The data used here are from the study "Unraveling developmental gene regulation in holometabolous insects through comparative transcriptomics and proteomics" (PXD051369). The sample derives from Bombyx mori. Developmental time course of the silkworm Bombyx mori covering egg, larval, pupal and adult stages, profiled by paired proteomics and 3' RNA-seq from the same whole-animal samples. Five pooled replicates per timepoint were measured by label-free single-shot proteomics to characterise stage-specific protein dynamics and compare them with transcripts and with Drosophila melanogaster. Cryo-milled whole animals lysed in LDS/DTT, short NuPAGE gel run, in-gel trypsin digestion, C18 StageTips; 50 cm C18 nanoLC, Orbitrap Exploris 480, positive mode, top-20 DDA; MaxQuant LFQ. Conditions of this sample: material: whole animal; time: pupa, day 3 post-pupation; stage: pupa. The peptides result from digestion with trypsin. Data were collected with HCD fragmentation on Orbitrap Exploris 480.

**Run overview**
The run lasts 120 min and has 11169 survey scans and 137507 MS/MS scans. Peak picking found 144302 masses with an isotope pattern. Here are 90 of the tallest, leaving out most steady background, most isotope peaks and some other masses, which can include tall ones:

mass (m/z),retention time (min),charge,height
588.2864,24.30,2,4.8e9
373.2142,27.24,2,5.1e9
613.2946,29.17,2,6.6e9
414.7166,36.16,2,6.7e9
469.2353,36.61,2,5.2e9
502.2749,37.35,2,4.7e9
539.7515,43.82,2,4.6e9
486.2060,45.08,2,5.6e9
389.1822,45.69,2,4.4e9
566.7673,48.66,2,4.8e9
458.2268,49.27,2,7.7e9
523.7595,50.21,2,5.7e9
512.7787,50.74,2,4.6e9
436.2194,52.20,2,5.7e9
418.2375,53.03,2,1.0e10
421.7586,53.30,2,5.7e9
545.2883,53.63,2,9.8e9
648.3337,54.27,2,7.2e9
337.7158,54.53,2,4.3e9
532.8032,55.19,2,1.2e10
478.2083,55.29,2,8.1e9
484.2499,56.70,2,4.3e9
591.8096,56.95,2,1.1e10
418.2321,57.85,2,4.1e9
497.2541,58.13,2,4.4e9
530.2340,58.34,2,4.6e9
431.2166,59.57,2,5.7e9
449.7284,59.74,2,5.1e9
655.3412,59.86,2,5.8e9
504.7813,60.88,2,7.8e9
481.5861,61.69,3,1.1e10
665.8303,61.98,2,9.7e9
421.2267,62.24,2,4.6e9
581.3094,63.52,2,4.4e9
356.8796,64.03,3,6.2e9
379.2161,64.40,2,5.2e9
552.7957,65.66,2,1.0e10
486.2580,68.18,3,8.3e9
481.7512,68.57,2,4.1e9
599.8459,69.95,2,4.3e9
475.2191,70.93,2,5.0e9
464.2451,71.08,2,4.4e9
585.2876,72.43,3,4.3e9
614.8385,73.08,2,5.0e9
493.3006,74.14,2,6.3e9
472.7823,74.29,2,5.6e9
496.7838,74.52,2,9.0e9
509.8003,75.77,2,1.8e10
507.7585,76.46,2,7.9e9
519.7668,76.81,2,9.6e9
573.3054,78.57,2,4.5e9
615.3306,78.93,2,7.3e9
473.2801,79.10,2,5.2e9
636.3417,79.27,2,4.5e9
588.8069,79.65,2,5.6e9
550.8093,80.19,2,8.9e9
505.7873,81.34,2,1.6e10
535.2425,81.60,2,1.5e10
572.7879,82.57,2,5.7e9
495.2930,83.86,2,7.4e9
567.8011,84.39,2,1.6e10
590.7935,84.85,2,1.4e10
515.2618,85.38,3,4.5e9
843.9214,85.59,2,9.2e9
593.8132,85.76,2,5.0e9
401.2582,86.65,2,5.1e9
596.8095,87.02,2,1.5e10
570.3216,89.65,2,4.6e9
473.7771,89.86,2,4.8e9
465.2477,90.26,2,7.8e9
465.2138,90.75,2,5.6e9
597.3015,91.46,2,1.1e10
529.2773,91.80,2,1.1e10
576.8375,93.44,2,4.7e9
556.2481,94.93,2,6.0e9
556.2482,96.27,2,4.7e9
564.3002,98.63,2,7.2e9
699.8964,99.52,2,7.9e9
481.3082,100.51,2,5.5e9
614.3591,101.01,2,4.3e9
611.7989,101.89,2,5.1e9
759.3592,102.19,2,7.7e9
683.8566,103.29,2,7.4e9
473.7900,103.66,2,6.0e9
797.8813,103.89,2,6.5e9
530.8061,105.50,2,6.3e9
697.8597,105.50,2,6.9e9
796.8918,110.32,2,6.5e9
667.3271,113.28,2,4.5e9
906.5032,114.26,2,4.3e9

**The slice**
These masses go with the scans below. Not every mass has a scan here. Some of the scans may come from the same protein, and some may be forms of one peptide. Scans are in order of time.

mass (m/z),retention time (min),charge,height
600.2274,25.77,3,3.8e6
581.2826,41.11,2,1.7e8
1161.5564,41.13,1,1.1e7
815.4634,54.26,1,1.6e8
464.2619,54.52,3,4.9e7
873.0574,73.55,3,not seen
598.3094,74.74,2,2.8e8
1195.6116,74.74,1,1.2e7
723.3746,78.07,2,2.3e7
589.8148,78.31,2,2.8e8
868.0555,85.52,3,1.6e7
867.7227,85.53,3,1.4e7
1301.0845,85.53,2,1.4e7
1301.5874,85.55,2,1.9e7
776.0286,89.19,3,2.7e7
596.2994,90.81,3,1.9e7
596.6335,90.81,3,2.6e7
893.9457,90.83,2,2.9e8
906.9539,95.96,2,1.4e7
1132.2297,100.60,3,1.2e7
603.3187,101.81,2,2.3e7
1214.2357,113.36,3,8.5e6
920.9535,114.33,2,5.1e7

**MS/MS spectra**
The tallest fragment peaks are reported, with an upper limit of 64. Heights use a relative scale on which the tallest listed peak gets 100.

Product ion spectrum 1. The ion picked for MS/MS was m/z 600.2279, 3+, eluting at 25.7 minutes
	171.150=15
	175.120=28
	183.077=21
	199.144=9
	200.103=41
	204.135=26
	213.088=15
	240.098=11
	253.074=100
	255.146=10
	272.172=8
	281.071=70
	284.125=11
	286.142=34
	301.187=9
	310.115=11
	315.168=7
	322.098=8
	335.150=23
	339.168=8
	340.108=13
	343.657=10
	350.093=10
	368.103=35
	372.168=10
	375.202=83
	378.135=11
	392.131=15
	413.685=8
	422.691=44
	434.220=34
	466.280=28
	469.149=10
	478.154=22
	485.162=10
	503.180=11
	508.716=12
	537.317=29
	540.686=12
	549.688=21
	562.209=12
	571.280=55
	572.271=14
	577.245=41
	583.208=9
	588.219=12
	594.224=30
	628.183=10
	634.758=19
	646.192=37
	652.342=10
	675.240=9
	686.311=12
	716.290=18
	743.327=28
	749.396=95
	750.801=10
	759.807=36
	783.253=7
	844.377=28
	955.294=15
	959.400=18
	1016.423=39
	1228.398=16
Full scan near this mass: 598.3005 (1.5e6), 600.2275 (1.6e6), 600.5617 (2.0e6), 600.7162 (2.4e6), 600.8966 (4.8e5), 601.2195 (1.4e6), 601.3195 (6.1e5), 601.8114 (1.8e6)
First choice: C(+39.99)HSYDHGDTGDHVC(+57.02)R - 75%
Source protein: Uncharacterized protein (A0A8R2AQ50), if the peptide is right
Fragment assignments: 253.074 a(2) | 281.071 b(2) | 571.280 y(4) | 422.691 y(7)^2 | 577.245 y(10)^2 | 1016.423 y(9) | 646.192 b(5) | 759.807 y(13)^2 | 368.103 b(3) | 286.142 y(4)^2 | 434.220 y(3) | 594.224 precursor-H2O^3 | 844.377 y(7) | 175.120 y(1) | 743.327 y(6) | 335.150 y(2) | 478.154 b(8)^2 | 634.758 y(11)^2 | 959.400 y(8) | 716.290 y(12)^2 | 1228.398 b(11) | 392.131 b(6)^2 | 955.294 b(8) | 340.108 a(3) | 508.716 y(9)^2 | 686.311 y(5) | 310.115 internal DHG | 350.093 b(3)-H2O | 372.168 y(6)^2 | 628.183 b(5)-H2O | 343.657 y(5)^2 | 750.801 y(13)-H2O^2 | 469.149 b(8)-H2O^2 | 413.685 y(7)-H2O^2 | 783.253 b(6)

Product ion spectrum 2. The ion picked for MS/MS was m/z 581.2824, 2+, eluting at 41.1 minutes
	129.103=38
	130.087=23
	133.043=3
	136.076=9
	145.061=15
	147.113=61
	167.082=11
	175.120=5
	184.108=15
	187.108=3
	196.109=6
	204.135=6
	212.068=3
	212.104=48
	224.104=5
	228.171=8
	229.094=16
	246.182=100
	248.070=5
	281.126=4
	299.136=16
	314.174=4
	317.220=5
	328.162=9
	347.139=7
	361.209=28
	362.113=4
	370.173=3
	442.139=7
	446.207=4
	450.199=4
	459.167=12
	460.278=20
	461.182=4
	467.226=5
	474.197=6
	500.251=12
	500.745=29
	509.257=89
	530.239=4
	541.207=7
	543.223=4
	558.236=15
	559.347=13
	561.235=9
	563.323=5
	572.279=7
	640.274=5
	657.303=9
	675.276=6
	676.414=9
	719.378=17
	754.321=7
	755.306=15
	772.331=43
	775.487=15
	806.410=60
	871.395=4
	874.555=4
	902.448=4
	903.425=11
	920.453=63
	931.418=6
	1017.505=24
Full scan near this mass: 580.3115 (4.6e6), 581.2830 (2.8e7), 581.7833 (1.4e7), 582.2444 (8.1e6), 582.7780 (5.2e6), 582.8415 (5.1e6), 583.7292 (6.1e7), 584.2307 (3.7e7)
First choice: GSPNSC(+57.02)VVDVK - 99%
Source protein: Uncharacterized protein (A0A8R2AQ50)
Fragment assignments: 246.182 y(2) | 509.257 y(9)^2 | 920.453 y(8) | 147.113 y(1) | 806.410 y(7) | 212.104 internal PN | 129.103 y(1)-H2O | 500.745 y(9)-NH3^2 | 361.209 y(3) | 1017.505 y(9) | 130.087 y(1)-NH3 | 460.278 y(4) | 719.378 y(6) | 299.136 internal SPN | 184.108 internal PN-CO | 145.061 b(2) | 558.236 internal PNSC(+57.02)V | 559.347 y(5) | 500.251 y(9)-H2O^2 | 459.167 internal PNSC(+57.02) | 903.425 y(8)-NH3 | 657.303 internal PNSC(+57.02)VV | 228.171 y(2)-H2O | 347.139 internal SC(+57.02)V | 572.279 precursor-H2O^2 | 248.070 internal SC(+57.02) | 224.104 b(3)-H2O | 461.182 internal NSC(+57.02)V | 281.126 internal SPN-H2O | 902.448 y(8)-H2O | 314.174 internal VVD | 446.207 internal SC(+57.02)VV | 362.113 internal NSC(+57.02) | 133.043 imm C(cam)

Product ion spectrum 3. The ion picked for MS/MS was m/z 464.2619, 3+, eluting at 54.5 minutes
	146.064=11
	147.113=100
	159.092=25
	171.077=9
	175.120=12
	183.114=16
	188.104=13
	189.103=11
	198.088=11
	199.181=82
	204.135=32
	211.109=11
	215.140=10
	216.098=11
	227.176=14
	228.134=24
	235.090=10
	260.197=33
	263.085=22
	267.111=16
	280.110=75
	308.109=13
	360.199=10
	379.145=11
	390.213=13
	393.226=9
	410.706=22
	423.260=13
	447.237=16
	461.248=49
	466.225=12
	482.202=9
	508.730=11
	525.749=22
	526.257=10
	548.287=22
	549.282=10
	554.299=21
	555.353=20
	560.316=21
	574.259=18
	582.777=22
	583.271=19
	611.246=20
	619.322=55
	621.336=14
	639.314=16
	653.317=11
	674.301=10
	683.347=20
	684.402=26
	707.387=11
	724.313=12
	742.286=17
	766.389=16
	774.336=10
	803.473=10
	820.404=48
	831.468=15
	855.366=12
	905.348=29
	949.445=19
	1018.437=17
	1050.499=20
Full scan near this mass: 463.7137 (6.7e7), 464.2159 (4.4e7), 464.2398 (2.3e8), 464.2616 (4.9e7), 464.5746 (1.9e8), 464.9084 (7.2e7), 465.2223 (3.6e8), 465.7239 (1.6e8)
First choice: unidentified
Several fragments fit a peptide of similar m/z: C(+57.02)FATGWGK (2+, m/z 463.72): 147.113 y(1) | 204.135 y(2) | 308.109 b(2) | 379.145 b(3) | 390.213 y(3) | 447.237 y(4) | 619.322 y(6) | 766.389 y(7)

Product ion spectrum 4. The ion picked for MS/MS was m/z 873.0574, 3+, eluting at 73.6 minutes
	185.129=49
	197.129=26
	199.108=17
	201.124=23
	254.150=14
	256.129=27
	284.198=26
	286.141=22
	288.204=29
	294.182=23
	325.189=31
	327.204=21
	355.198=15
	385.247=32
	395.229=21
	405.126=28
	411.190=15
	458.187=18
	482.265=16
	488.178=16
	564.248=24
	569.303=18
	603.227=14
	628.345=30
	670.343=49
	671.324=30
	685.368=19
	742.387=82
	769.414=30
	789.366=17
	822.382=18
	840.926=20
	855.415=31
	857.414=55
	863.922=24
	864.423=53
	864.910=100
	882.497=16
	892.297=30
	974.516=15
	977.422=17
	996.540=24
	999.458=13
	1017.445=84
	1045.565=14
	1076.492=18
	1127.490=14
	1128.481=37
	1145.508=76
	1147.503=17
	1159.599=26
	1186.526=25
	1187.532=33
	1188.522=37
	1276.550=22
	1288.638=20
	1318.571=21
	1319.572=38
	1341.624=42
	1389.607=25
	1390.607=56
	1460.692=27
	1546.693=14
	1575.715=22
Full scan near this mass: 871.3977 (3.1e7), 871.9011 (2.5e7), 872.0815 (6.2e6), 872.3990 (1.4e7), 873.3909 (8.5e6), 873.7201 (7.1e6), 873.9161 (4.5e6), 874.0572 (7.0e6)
First choice: ALVTPC(+57.02)M(+15.99)PTC(+57.02)EPVQC(+57.02)DGGPNELR - 99%
Source protein: Uncharacterized protein (A0A8R2AQ50)
Fragment assignments: 1017.445 y(9) | 742.387 y(7) | 1145.508 y(10) | 857.414 y(8) | 185.129 b(2) | 1341.624 y(12) | 1128.481 y(10)-NH3 | 385.247 b(4) | 325.189 internal PVQ | 628.345 y(5) | 671.324 y(12)^2 | 288.204 y(2) | 405.126 internal PC(+57.02)M(+15.99) | 284.198 b(3) | 564.248 y(10)-H2O^2 | 1276.550 b(11) | 685.368 y(6) | 789.366 b(7) | 1147.503 b(10) | 603.227 internal PC(+57.02)M(+15.99)PT | 1127.490 y(10)-H2O

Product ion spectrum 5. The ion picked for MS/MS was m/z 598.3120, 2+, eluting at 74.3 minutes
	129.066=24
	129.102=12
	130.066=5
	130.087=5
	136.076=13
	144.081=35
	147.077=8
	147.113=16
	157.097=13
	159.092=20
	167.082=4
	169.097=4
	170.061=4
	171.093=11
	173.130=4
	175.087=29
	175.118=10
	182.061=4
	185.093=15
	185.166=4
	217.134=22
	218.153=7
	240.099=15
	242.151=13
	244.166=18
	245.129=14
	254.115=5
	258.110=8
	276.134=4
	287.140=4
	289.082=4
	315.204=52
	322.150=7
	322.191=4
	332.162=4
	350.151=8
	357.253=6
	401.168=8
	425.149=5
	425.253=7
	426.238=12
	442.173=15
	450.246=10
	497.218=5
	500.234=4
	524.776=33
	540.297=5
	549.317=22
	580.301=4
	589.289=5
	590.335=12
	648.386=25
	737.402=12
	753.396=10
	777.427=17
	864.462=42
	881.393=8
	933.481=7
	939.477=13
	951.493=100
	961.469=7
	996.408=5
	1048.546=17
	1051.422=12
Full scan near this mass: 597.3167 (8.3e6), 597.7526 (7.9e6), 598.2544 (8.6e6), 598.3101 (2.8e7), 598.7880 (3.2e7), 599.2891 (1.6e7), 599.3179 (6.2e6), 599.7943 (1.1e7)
First choice: FPSSEVVQFR - 99%
Source protein: Uncharacterized protein (A0A8R2AQ50)
Fragment assignments: 951.493 y(8) | 864.462 y(7) | 524.776 y(9)^2 | 648.386 y(5) | 549.317 y(4) | 217.134 a(2) | 777.427 y(6) | 1048.546 y(9) | 245.129 b(2) | 450.246 y(3) | 175.118 y(1) | 401.168 internal PSSE | 933.481 y(8)-H2O | 332.162 b(3) | 500.234 internal PSSEV | 322.191 y(2)

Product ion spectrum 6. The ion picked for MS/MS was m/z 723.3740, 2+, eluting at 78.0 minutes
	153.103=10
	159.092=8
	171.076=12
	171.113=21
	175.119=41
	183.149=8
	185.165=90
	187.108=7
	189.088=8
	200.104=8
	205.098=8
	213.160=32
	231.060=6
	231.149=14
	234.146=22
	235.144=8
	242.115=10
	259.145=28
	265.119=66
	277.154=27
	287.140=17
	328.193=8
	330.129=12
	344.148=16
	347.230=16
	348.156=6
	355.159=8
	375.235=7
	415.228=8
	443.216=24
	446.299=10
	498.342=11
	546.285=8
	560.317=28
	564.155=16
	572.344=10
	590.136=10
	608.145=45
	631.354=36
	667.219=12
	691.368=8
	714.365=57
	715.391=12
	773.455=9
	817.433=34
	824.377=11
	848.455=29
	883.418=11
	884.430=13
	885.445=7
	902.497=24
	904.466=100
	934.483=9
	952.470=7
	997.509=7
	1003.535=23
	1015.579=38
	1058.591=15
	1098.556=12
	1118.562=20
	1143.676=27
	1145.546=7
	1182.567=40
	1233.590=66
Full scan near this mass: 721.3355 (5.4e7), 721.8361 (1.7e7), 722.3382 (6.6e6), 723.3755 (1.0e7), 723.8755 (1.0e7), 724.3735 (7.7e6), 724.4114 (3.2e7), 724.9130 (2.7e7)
First choice: VIDDVSWAGQSIR - 99%
Source protein: AD domain-containing protein (101742083, A0A8R1WEE5)
Fragment assignments: 904.466 y(8) | 185.165 a(2) | 1233.590 y(11) | 714.365 precursor-H2O^2 | 175.119 y(1) | 631.354 y(6) | 817.433 y(7) | 213.160 b(2) | 560.317 y(5) | 443.216 b(4) | 1003.535 y(9) | 1118.562 y(10) | 344.148 internal IDD | 330.129 internal DDV | 159.092 imm W | 375.235 y(3) | 187.108 internal VS | 231.060 internal DD

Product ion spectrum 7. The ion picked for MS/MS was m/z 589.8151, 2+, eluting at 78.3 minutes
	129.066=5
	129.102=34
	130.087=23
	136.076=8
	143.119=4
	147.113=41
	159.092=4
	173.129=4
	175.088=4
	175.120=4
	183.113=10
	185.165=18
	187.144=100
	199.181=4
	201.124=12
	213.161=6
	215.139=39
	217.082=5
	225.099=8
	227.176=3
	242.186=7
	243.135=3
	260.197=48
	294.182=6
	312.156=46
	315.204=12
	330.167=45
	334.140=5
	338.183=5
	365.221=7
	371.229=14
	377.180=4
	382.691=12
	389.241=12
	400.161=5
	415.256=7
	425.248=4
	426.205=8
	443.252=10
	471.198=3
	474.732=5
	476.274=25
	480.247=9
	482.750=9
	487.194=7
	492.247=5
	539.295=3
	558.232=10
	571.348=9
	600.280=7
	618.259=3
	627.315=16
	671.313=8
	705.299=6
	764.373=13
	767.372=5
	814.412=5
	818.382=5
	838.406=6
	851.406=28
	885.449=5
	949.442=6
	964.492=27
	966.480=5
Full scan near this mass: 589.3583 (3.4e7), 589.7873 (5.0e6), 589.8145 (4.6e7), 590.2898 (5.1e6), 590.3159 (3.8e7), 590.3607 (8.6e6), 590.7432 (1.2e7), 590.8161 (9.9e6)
First choice: TLLSHFDAFK - 99%
Source protein: Uncharacterized protein (A0A8R2AQ50)
Fragment assignments: 187.144 a(2) | 147.113 y(1) | 215.139 b(2) | 129.102 y(1)-H2O | 851.406 y(7) | 964.492 y(8) | 130.087 y(1)-NH3 | 627.315 y(5) | 764.373 y(6) | 382.691 y(6)^2 | 201.124 internal LS | 183.113 internal LS-H2O | 482.750 y(8)^2 | 480.247 y(4) | 225.099 internal SH | 426.205 y(7)^2 | 415.256 b(4) | 487.194 internal SHFD | 365.221 y(3) | 294.182 y(2) | 814.412 b(7) | 334.140 internal FDA | 885.449 b(8) | 338.183 internal LSH | 400.161 internal HFD | 173.129 internal LS-CO | 199.181 internal LL-CO | 471.198 internal HFDA | 539.295 y(9)^2 | 227.176 internal LL

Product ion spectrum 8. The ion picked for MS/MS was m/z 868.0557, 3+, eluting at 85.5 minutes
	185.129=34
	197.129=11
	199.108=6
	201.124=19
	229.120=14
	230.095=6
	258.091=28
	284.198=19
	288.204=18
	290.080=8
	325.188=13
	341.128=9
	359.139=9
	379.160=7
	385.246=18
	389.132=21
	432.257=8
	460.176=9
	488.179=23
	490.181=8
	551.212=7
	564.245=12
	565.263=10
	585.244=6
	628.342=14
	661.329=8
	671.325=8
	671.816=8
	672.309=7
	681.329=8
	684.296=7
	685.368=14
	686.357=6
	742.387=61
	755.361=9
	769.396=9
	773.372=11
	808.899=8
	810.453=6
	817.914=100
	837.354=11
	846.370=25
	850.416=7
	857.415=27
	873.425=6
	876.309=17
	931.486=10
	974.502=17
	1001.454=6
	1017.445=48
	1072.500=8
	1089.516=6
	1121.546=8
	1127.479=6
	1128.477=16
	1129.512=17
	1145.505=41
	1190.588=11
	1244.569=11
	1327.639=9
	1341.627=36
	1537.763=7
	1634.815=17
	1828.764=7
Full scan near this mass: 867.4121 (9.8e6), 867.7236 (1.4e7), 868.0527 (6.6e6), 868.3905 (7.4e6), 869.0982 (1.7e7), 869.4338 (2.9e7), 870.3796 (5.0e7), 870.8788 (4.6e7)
First choice: ALVTPC(+57.02)MPTC(+57.02)EPVQC(+57.02)DGGPNELR selected as M+1 - 99%
Source protein: Uncharacterized protein (A0A8R2AQ50)
Fragment assignments: 742.387 y(7) | 1017.445 y(9) | 1145.505 y(10) | 1341.627 y(12) | 185.129 b(2) | 258.091 internal PC(+57.02) | 857.415 y(8) | 488.179 internal PTC(+57.02)E | 389.132 internal PC(+57.02)M | 284.198 b(3) | 201.124 internal VT | 385.246 b(4) | 288.204 y(2) | 1128.477 y(10)-NH3 | 685.368 y(6) | 628.342 y(5) | 325.188 internal PVQ | 564.245 y(10)-H2O^2 | 197.129 internal PV | 1244.569 y(11) | 773.372 b(7) | 359.139 internal TPC(+57.02) | 341.128 internal TPC(+57.02)-H2O | 755.361 b(7)-H2O | 290.080 internal C(+57.02)E | 490.181 internal TPC(+57.02)M | 230.095 internal PC(+57.02)-CO | 199.108 internal TP

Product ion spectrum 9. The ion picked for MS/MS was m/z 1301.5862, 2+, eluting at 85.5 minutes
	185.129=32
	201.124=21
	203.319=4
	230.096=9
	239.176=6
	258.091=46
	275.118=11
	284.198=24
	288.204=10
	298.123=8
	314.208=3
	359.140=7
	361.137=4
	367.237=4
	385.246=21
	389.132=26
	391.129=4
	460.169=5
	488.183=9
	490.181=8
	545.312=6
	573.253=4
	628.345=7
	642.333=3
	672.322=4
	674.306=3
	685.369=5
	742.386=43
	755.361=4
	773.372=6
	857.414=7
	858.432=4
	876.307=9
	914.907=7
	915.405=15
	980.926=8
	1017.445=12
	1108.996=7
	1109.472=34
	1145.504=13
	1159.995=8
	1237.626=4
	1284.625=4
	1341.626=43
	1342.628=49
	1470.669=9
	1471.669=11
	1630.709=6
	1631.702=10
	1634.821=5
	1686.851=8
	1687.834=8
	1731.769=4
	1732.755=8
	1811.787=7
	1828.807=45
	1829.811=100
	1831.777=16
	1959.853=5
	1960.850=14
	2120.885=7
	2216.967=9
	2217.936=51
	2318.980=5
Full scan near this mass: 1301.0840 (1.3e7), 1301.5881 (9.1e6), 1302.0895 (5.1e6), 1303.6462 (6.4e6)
First choice: ALVTPC(+57.02)MPTC(+57.02)EPVQC(+57.02)DGGPNELR selected as M+1 - 99%
Source protein: Uncharacterized protein (A0A8R2AQ50)
Fragment assignments: 1829.811 y(16) M+1 | 1342.628 y(12) M+1 | 1828.807 y(16) | 742.386 y(7) | 1341.626 y(12) | 185.129 b(2) | 389.132 internal PC(+57.02)M | 284.198 b(3) | 385.246 b(4) | 915.405 y(16)^2 M+1 | 1960.850 y(17) M+1 | 1145.504 y(10) | 1017.445 y(9) | 1471.669 y(13) M+1 | 288.204 y(2) | 1631.702 y(14) M+1 | 488.183 internal PTC(+57.02)E | 1470.669 y(13) | 490.181 internal TPC(+57.02)M | 857.414 y(8) | 359.140 internal TPC(+57.02) | 628.345 y(5) | 1811.787 y(16)-NH3 | 914.907 y(16)^2 | 773.372 b(7) | 1630.709 y(14) | 685.369 y(6) | 1959.853 y(17) | 755.361 b(7)-H2O | 367.237 b(4)-H2O | 391.129 internal TC(+57.02)E | 314.208 internal LVT | 642.333 b(6)

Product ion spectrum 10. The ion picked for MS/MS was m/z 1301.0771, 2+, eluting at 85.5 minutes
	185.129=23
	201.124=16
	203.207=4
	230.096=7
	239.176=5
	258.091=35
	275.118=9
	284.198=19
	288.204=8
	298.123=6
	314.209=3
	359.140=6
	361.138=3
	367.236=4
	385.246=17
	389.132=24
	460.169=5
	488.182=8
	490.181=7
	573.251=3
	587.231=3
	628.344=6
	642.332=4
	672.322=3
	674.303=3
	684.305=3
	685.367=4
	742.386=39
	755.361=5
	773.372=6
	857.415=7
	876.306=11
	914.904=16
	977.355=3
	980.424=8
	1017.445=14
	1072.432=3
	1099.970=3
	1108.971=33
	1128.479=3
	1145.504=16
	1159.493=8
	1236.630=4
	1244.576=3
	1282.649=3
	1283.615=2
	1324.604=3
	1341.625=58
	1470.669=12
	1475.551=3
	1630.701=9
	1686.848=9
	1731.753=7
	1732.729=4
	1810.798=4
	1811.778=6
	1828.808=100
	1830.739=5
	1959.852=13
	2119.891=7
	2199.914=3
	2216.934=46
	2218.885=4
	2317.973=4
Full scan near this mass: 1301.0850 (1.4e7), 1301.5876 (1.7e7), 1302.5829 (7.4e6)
Against scan 4, this peptide measures about 16.01 Da lighter. The peaks in common include scan 4's y(2), y(5), y(6), y(7), y(8), y(9), y(10) and y(12). Shifted by that mass: scan 4's b(7) to 773.372.
First choice: ALVTPC(+57.02)MPTC(+57.02)EPVQC(+57.02)DGGPNELR - 90%
Source protein: Uncharacterized protein (A0A8R2AQ50)
Fragment assignments: 1828.808 y(16) | 1341.625 y(12) | 2216.934 y(19) | 742.386 y(7) | 258.091 internal PC(+57.02) | 1108.971 y(19)^2 | 389.132 internal PC(+57.02)M | 185.129 b(2) | 284.198 b(3) | 385.246 b(4) | 914.904 y(16)^2 | 201.124 internal VT | 1145.504 y(10) | 1017.445 y(9) | 1959.852 y(17) | 1470.669 y(13) | 1630.701 y(14) | 1159.493 y(20)^2 | 288.204 y(2) | 488.182 internal PTC(+57.02)E | 980.424 y(17)^2 | 1731.753 y(15) | 857.415 y(8) | 230.096 internal PC(+57.02)-CO | 2119.891 y(18) | 490.181 internal TPC(+57.02)M | 628.344 y(5) | 773.372 b(7) | 1811.778 y(16)-NH3 | 359.140 internal TPC(+57.02) | 755.361 b(7)-H2O | 1810.798 y(16)-H2O | 685.367 y(6) | 367.236 b(4)-H2O | 2317.973 y(20) | 642.332 b(6) | 2199.914 y(19)-NH3 | 1244.576 y(11) | 587.231 internal PC(+57.02)MPT | 1099.970 y(19)-H2O^2 | 1324.604 y(12)-NH3 | 684.305 internal PTC(+57.02)EPV | 314.209 internal LVT | 1128.479 y(10)-NH3

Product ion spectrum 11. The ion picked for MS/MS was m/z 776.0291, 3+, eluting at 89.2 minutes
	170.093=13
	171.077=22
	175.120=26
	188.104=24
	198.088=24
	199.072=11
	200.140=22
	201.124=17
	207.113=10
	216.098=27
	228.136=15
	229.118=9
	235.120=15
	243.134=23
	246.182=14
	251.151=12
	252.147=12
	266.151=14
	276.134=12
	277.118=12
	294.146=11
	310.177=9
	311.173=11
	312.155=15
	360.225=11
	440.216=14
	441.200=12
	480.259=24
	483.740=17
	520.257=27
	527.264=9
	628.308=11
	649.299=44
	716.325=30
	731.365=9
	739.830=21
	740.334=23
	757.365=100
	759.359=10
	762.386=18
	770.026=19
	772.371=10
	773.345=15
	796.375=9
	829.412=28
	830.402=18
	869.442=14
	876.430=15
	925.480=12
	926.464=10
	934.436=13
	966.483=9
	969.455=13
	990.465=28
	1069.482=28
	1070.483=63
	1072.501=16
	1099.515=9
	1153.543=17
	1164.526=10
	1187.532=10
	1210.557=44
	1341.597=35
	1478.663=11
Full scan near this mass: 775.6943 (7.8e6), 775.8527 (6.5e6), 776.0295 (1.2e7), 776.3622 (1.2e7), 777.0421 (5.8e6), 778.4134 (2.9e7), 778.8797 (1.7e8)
First choice: QSLEFELHMGYNNIEC(+57.02)NVK selected as M+1 - 99%
Source protein: Uncharacterized protein (A0A8R2AQ50)
Fragment assignments: 1210.557 y(10) | 649.299 y(5) | 1341.597 y(11) | 716.325 b(6)-H2O | 829.412 b(7)-H2O | 990.465 y(8) | 520.257 y(4) | 216.098 b(2) | 198.088 b(2)-H2O | 188.104 a(2) | 243.134 internal LE | 740.334 y(12)^2 M+1 | 200.140 internal NI-CO | 739.830 y(12)^2 | 770.026 precursor-NH3^3 | 830.402 b(7)-NH3 | 762.386 y(6) | 201.124 internal SL | 1153.543 y(9) | 483.740 b(8)-H2O^2 | 876.430 y(7) | 773.345 b(13)-H2O^2 | 228.136 internal NI | 312.155 b(3)-NH3 | 246.182 y(2) | 440.216 b(4)-H2O | 934.436 y(15)^2 | 441.200 b(4)-NH3 | 277.118 internal EF | 251.151 internal LH | 360.225 y(3) | 311.173 b(3)-H2O | 199.072 b(2)-NH3 | 1478.663 y(12) | 527.264 internal FELH | 796.375 y(13)^2 | 966.483 b(8)-H2O

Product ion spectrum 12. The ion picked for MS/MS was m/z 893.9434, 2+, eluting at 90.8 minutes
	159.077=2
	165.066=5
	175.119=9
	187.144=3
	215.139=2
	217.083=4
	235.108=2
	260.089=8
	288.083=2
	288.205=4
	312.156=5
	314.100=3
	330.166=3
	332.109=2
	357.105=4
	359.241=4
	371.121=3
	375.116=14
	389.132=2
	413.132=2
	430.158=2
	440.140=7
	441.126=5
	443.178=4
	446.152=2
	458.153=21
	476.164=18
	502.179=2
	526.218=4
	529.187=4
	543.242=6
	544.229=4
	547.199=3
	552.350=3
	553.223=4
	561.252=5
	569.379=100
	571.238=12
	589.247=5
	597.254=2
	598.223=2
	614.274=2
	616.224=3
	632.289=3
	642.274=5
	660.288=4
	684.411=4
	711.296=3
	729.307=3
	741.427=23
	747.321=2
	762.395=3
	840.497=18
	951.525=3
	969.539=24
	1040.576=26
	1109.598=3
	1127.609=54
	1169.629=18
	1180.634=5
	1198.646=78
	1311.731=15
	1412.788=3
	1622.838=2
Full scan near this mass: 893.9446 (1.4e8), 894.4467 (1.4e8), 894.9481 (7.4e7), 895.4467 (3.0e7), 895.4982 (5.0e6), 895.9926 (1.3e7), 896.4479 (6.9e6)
First choice: SGDDTIASAEVGDPLALR - 99%
Source protein: Uncharacterized protein (A0A8R2AQ50)
Fragment assignments: 569.379 y(5) | 1198.646 y(12) | 1127.609 y(11) | 1040.576 y(10) | 969.539 y(9) | 741.427 y(7) | 458.153 b(5)-H2O | 840.497 y(8) | 476.164 b(5) | 1311.731 y(13) | 375.116 b(4) | 571.238 b(6)-H2O | 175.119 y(1) | 260.089 b(3) | 642.274 b(7)-H2O | 561.252 a(6) | 589.247 b(6) | 312.156 internal DTI-H2O | 1180.634 y(12)-H2O | 660.288 b(7) | 359.241 y(3) | 357.105 b(4)-H2O | 684.411 y(6) | 288.205 y(2) | 217.083 internal DT | 314.100 internal DDT-H2O | 187.144 internal TI-CO | 552.350 y(5)-NH3 | 729.307 b(8)-H2O | 951.525 y(9)-H2O | 330.166 internal DTI | 1412.788 y(14) | 1109.598 y(11)-H2O | 632.289 a(7) | 215.139 internal TI | 389.132 internal GDDT | 288.083 internal GDD | 332.109 internal DDT | 159.077 internal AS | 747.321 b(8)

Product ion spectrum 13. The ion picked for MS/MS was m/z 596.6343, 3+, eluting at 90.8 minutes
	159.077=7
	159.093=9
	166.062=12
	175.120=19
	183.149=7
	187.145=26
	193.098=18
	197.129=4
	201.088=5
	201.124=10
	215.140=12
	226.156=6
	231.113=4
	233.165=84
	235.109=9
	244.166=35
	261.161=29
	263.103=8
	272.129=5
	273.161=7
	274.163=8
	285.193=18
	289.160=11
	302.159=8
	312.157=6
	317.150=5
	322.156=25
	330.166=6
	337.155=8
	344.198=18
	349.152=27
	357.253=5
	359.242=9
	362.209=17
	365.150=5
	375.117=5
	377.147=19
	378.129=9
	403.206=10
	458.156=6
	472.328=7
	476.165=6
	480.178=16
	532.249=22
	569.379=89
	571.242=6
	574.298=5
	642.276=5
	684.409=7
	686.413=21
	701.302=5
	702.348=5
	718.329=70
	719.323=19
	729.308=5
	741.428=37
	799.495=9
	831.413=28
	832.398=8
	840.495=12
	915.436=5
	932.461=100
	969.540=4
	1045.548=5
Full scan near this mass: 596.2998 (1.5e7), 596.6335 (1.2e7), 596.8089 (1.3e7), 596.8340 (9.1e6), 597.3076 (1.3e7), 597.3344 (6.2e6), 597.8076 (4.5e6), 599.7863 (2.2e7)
First choice: SGDDTIASAEVGDPLALR selected as M+1 - 99%
Source protein: Uncharacterized protein (A0A8R2AQ50)
Fragment assignments: 569.379 y(5) | 741.428 y(7) | 175.120 y(1) | 285.193 y(5)^2 | 362.209 y(7)-H2O^2 | 840.495 y(8) | 359.242 y(3) | 684.409 y(6) | 472.328 y(4) | 571.242 b(6)-H2O | 312.157 internal DTI-H2O | 458.156 b(5)-H2O | 476.165 b(5) | 330.166 internal DTI | 642.276 b(7)-H2O | 375.117 b(4) | 729.308 b(8)-H2O | 969.540 y(9)

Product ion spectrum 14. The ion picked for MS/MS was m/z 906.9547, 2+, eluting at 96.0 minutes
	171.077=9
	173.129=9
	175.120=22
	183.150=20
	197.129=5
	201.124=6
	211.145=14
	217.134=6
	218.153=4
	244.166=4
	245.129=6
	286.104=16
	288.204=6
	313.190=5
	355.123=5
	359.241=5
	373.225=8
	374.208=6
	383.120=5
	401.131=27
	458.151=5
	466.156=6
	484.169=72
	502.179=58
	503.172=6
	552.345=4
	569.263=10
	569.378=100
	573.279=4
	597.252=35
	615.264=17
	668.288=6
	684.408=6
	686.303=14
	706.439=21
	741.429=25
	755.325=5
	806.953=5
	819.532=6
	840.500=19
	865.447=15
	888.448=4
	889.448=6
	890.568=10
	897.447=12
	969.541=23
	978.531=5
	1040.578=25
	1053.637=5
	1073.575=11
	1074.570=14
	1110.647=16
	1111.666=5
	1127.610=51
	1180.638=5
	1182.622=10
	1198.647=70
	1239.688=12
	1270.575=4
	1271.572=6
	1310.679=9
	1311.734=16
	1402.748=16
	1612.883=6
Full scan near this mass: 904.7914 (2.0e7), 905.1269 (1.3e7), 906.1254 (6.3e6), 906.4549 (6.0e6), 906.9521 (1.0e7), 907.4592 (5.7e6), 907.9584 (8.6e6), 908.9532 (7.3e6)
Against scan 12, the neutral mass is about 26.02 Da heavier. Shared peaks include that scan's y(6), y(7), y(8), y(9), y(10), y(11), y(12) and y(13). Shifted by that mass: that scan's b(3) to 286.104, b(4) to 401.131, b(5) to 502.179, b(6) to 615.264, b(7) to 686.303.
First choice: (+26.02)-SGDDTIASAEVGDPLALR - 85%
Source protein: Uncharacterized protein (A0A8R2AQ50)
Fragment assignments: 569.378 y(5) | 484.169 b(5)-H2O | 1198.647 y(12) | 502.179 b(5) | 1127.610 y(11) | 597.252 b(6)-H2O | 401.131 b(4) | 1040.578 y(10) | 741.429 y(7) | 969.541 y(9) | 175.120 y(1) | 183.150 internal PL-CO | 840.500 y(8) | 615.264 b(6) | 1311.734 y(13) | 286.104 b(3) | 686.303 b(7) | 211.145 internal PL | 171.077 b(2) | 684.408 y(6) | 288.204 y(2) | 668.288 b(7)-H2O | 383.120 b(4)-H2O | 755.325 b(8)-H2O | 1180.638 y(12)-H2O | 359.241 y(3)

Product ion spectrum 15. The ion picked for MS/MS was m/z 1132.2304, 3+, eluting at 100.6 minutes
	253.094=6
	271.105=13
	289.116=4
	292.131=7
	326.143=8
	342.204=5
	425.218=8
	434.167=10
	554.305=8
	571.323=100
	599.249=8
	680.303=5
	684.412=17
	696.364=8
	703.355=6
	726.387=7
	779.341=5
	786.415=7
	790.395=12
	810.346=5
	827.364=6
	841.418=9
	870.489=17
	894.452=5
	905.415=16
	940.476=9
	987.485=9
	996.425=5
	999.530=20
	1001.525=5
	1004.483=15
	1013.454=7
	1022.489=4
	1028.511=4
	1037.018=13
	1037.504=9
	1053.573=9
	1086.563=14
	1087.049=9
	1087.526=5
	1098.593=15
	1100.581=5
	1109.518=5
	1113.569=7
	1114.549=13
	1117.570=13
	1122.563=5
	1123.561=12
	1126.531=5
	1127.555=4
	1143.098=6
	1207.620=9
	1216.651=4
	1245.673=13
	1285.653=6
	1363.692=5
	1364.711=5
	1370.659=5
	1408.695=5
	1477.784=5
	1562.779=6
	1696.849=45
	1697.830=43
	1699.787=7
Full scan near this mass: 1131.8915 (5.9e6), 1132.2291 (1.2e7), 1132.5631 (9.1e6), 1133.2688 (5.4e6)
First choice: TVANEVDLGIHGDIQTGLSEEVIVDSPNVAM(+15.99)R - 90%
Source protein: Uncharacterized protein (A0A8R2AQ50)
Fragment assignments: 905.415 y(8) | 1004.483 y(9) | 1117.570 y(10) | 1114.549 y(21)-H2O^2 | 790.395 y(7) | 1123.561 y(21)^2 | 1053.573 y(10)-CH4SO | 841.418 y(8)-CH4SO | 726.387 y(7)-CH4SO | 703.355 y(6) | 1562.779 b(15) | 1028.511 y(19)-H2O^2 | 1216.651 y(11)

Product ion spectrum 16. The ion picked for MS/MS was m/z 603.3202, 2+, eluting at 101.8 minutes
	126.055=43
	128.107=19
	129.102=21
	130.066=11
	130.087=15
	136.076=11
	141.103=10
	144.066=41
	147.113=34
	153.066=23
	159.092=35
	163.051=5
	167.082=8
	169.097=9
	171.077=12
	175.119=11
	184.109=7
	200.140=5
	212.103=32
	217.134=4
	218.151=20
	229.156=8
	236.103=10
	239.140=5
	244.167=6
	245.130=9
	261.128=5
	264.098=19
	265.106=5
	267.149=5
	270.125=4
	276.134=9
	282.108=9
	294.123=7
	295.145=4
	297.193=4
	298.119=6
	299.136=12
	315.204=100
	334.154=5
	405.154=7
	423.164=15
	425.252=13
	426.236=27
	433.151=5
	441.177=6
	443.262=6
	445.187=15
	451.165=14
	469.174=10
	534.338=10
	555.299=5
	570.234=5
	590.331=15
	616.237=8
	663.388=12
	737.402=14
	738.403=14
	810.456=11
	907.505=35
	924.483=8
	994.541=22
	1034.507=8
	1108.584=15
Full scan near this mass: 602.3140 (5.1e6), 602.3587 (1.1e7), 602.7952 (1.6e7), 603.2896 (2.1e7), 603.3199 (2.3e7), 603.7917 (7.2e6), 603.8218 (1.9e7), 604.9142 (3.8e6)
First choice: PNSPFEIFVR - 99%
Source protein: Uncharacterized protein (A0A8R2AQ50)
Fragment assignments: 907.505 y(7) | 212.103 b(2) | 994.541 y(8) | 1108.584 y(9) | 299.136 b(3) | 663.388 y(5) | 810.456 y(6) | 175.119 y(1) | 534.338 y(4) | 282.108 b(3)-NH3 | 184.109 a(2)

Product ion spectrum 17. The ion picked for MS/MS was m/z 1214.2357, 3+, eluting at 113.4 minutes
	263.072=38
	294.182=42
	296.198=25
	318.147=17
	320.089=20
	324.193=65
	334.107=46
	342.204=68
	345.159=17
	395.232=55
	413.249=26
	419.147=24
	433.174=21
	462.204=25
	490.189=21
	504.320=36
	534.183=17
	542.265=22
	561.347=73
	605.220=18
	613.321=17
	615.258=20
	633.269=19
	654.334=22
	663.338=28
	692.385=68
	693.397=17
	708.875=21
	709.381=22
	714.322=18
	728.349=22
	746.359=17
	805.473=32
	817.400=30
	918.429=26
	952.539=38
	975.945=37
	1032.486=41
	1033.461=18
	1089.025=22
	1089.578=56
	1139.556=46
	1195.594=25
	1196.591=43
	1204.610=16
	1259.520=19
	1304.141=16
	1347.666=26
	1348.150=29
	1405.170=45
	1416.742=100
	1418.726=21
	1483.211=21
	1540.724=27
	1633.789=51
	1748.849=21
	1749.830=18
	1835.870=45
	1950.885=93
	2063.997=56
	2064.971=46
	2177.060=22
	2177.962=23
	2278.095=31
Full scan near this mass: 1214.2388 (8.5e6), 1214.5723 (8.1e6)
First choice: ELVAM(+15.99)DGVDSSEITLIDSDGC(+57.02)PTEHFIMGPLFK selected as M+1 - 99%
Source protein: Uncharacterized protein (A0A8R2AQ50)
Fragment assignments: 1416.742 y(12) | 1950.885 y(17) | 561.347 y(5) | 342.204 b(3) | 692.385 y(6) | 324.193 b(3)-H2O | 2063.997 y(18) | 1089.578 y(9) | 395.232 b(4)-H2O | 1633.789 y(14) | 1139.556 y(20)^2 | 334.107 internal AM(+15.99)D | 1405.170 y(25)^2 | 1835.870 y(16) | 294.182 y(2) | 1032.486 y(18)^2 | 952.539 y(8) | 263.072 internal M(+15.99)D | 975.945 y(17)^2 | 504.320 y(4) | 805.473 y(7) | 2278.095 y(20) | 817.400 y(14)^2 | 1540.724 y(28)^2 | 1347.666 y(24)^2 | 918.429 y(16)^2 | 413.249 b(4) | 419.147 internal DSSE | 709.381 y(12)^2 M+1 | 542.265 b(5)-H2O | 2177.060 y(19) | 1089.025 y(19)^2 | 1748.849 y(15) | 1483.211 y(27)^2 | 433.174 internal VAM(+15.99)D | 708.875 y(12)^2 | 1033.461 b(10) | 714.322 b(7)-H2O | 1304.141 y(23)^2

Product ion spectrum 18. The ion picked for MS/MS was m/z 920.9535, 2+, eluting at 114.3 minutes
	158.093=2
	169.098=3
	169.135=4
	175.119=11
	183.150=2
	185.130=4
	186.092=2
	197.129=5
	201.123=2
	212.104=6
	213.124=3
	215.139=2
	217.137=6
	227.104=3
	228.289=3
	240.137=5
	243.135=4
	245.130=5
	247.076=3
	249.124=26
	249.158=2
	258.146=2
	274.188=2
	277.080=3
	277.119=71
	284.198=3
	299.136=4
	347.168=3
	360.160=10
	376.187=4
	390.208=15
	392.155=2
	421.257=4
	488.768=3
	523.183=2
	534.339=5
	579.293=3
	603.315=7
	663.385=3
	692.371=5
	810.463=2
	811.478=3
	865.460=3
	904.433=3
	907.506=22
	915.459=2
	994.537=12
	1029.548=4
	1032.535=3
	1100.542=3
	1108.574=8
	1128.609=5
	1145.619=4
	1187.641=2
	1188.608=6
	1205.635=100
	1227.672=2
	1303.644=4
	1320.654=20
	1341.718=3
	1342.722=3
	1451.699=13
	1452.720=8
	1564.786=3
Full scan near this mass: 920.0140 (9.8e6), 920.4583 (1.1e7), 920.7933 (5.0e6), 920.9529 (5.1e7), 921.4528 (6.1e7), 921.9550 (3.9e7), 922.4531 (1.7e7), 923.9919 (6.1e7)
Compared with scan 16, this peptide measures about 635.27 Da heavier. Recurring here: scan 16's y(1), y(4), y(5), y(7), y(8) and y(9).
First choice: FEIMDPNSPFEIFVR - 99%
Source protein: Uncharacterized protein (A0A8R2AQ50)
Fragment assignments: 1205.635 y(10) | 277.119 b(2) | 249.124 a(2) | 907.506 y(7) | 1320.654 y(11) | 390.208 b(3) | 1451.699 y(12) | 994.537 y(8) | 175.119 y(1) | 360.160 internal IMD | 1108.574 y(9) | 603.315 y(10)^2 | 212.104 internal PN | 217.137 internal IM-CO | 1188.608 y(10)-NH3 | 534.339 y(4) | 245.130 internal IM | 421.257 y(3) | 1303.644 y(11)-NH3 | 243.135 internal EI | 299.136 internal PNS | 247.076 internal MD | 663.385 y(5) | 1564.786 y(13) | 488.768 y(8)-H2O^2 | 158.093 y(1)-NH3 | 274.188 y(2) | 215.139 internal EI-CO

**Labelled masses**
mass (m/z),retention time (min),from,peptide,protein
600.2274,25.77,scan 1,C(+39.99)HSYDHGDTGDHVC(+57.02)R (uncertain),"Uncharacterized protein (A0A8R2AQ50), if the peptide is right"
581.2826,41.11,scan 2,GSPNSC(+57.02)VVDVK,Uncharacterized protein (A0A8R2AQ50)
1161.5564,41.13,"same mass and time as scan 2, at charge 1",GSPNSC(+57.02)VVDVK,Uncharacterized protein (A0A8R2AQ50)
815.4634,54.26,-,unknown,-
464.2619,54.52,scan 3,unknown,-
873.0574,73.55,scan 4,ALVTPC(+57.02)M(+15.99)PTC(+57.02)EPVQC(+57.02)DGGPNELR,Uncharacterized protein (A0A8R2AQ50)
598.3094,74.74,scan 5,FPSSEVVQFR,Uncharacterized protein (A0A8R2AQ50)
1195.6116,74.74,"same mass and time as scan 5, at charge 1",FPSSEVVQFR,Uncharacterized protein (A0A8R2AQ50)
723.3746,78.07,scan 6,VIDDVSWAGQSIR,AD domain-containing protein (A0A8R1WEE5)
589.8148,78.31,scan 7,TLLSHFDAFK,Uncharacterized protein (A0A8R2AQ50)
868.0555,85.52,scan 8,ALVTPC(+57.02)MPTC(+57.02)EPVQC(+57.02)DGGPNELR selected as M+1,Uncharacterized protein (A0A8R2AQ50)
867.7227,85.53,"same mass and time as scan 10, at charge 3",ALVTPC(+57.02)MPTC(+57.02)EPVQC(+57.02)DGGPNELR,Uncharacterized protein (A0A8R2AQ50)
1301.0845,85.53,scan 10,ALVTPC(+57.02)MPTC(+57.02)EPVQC(+57.02)DGGPNELR,Uncharacterized protein (A0A8R2AQ50)
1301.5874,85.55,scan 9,ALVTPC(+57.02)MPTC(+57.02)EPVQC(+57.02)DGGPNELR selected as M+1,Uncharacterized protein (A0A8R2AQ50)
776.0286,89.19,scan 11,QSLEFELHMGYNNIEC(+57.02)NVK selected as M+1,Uncharacterized protein (A0A8R2AQ50)
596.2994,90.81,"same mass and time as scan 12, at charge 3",SGDDTIASAEVGDPLALR,Uncharacterized protein (A0A8R2AQ50)
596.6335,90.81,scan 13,SGDDTIASAEVGDPLALR selected as M+1,Uncharacterized protein (A0A8R2AQ50)
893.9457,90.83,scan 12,SGDDTIASAEVGDPLALR,Uncharacterized protein (A0A8R2AQ50)
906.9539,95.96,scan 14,(+26.02)-SGDDTIASAEVGDPLALR,Uncharacterized protein (A0A8R2AQ50)
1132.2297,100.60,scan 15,TVANEVDLGIHGDIQTGLSEEVIVDSPNVAM(+15.99)R,Uncharacterized protein (A0A8R2AQ50)
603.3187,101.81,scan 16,PNSPFEIFVR,Uncharacterized protein (A0A8R2AQ50)
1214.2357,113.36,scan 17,ELVAM(+15.99)DGVDSSEITLIDSDGC(+57.02)PTEHFIMGPLFK selected as M+1,Uncharacterized protein (A0A8R2AQ50)
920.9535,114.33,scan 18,FEIMDPNSPFEIFVR,Uncharacterized protein (A0A8R2AQ50)

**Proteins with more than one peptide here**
- Scans 2, 4, 5, 7, 8, 9, 10, 11, 12, 13, 14, 15, 16, 17 and 18: 10 peptides of Uncharacterized protein (A0A8R2AQ50). These scans cover residues 410-439, 478-509, 514-579 and 586-628 of its 751 residues. Scan 1 may belong here too.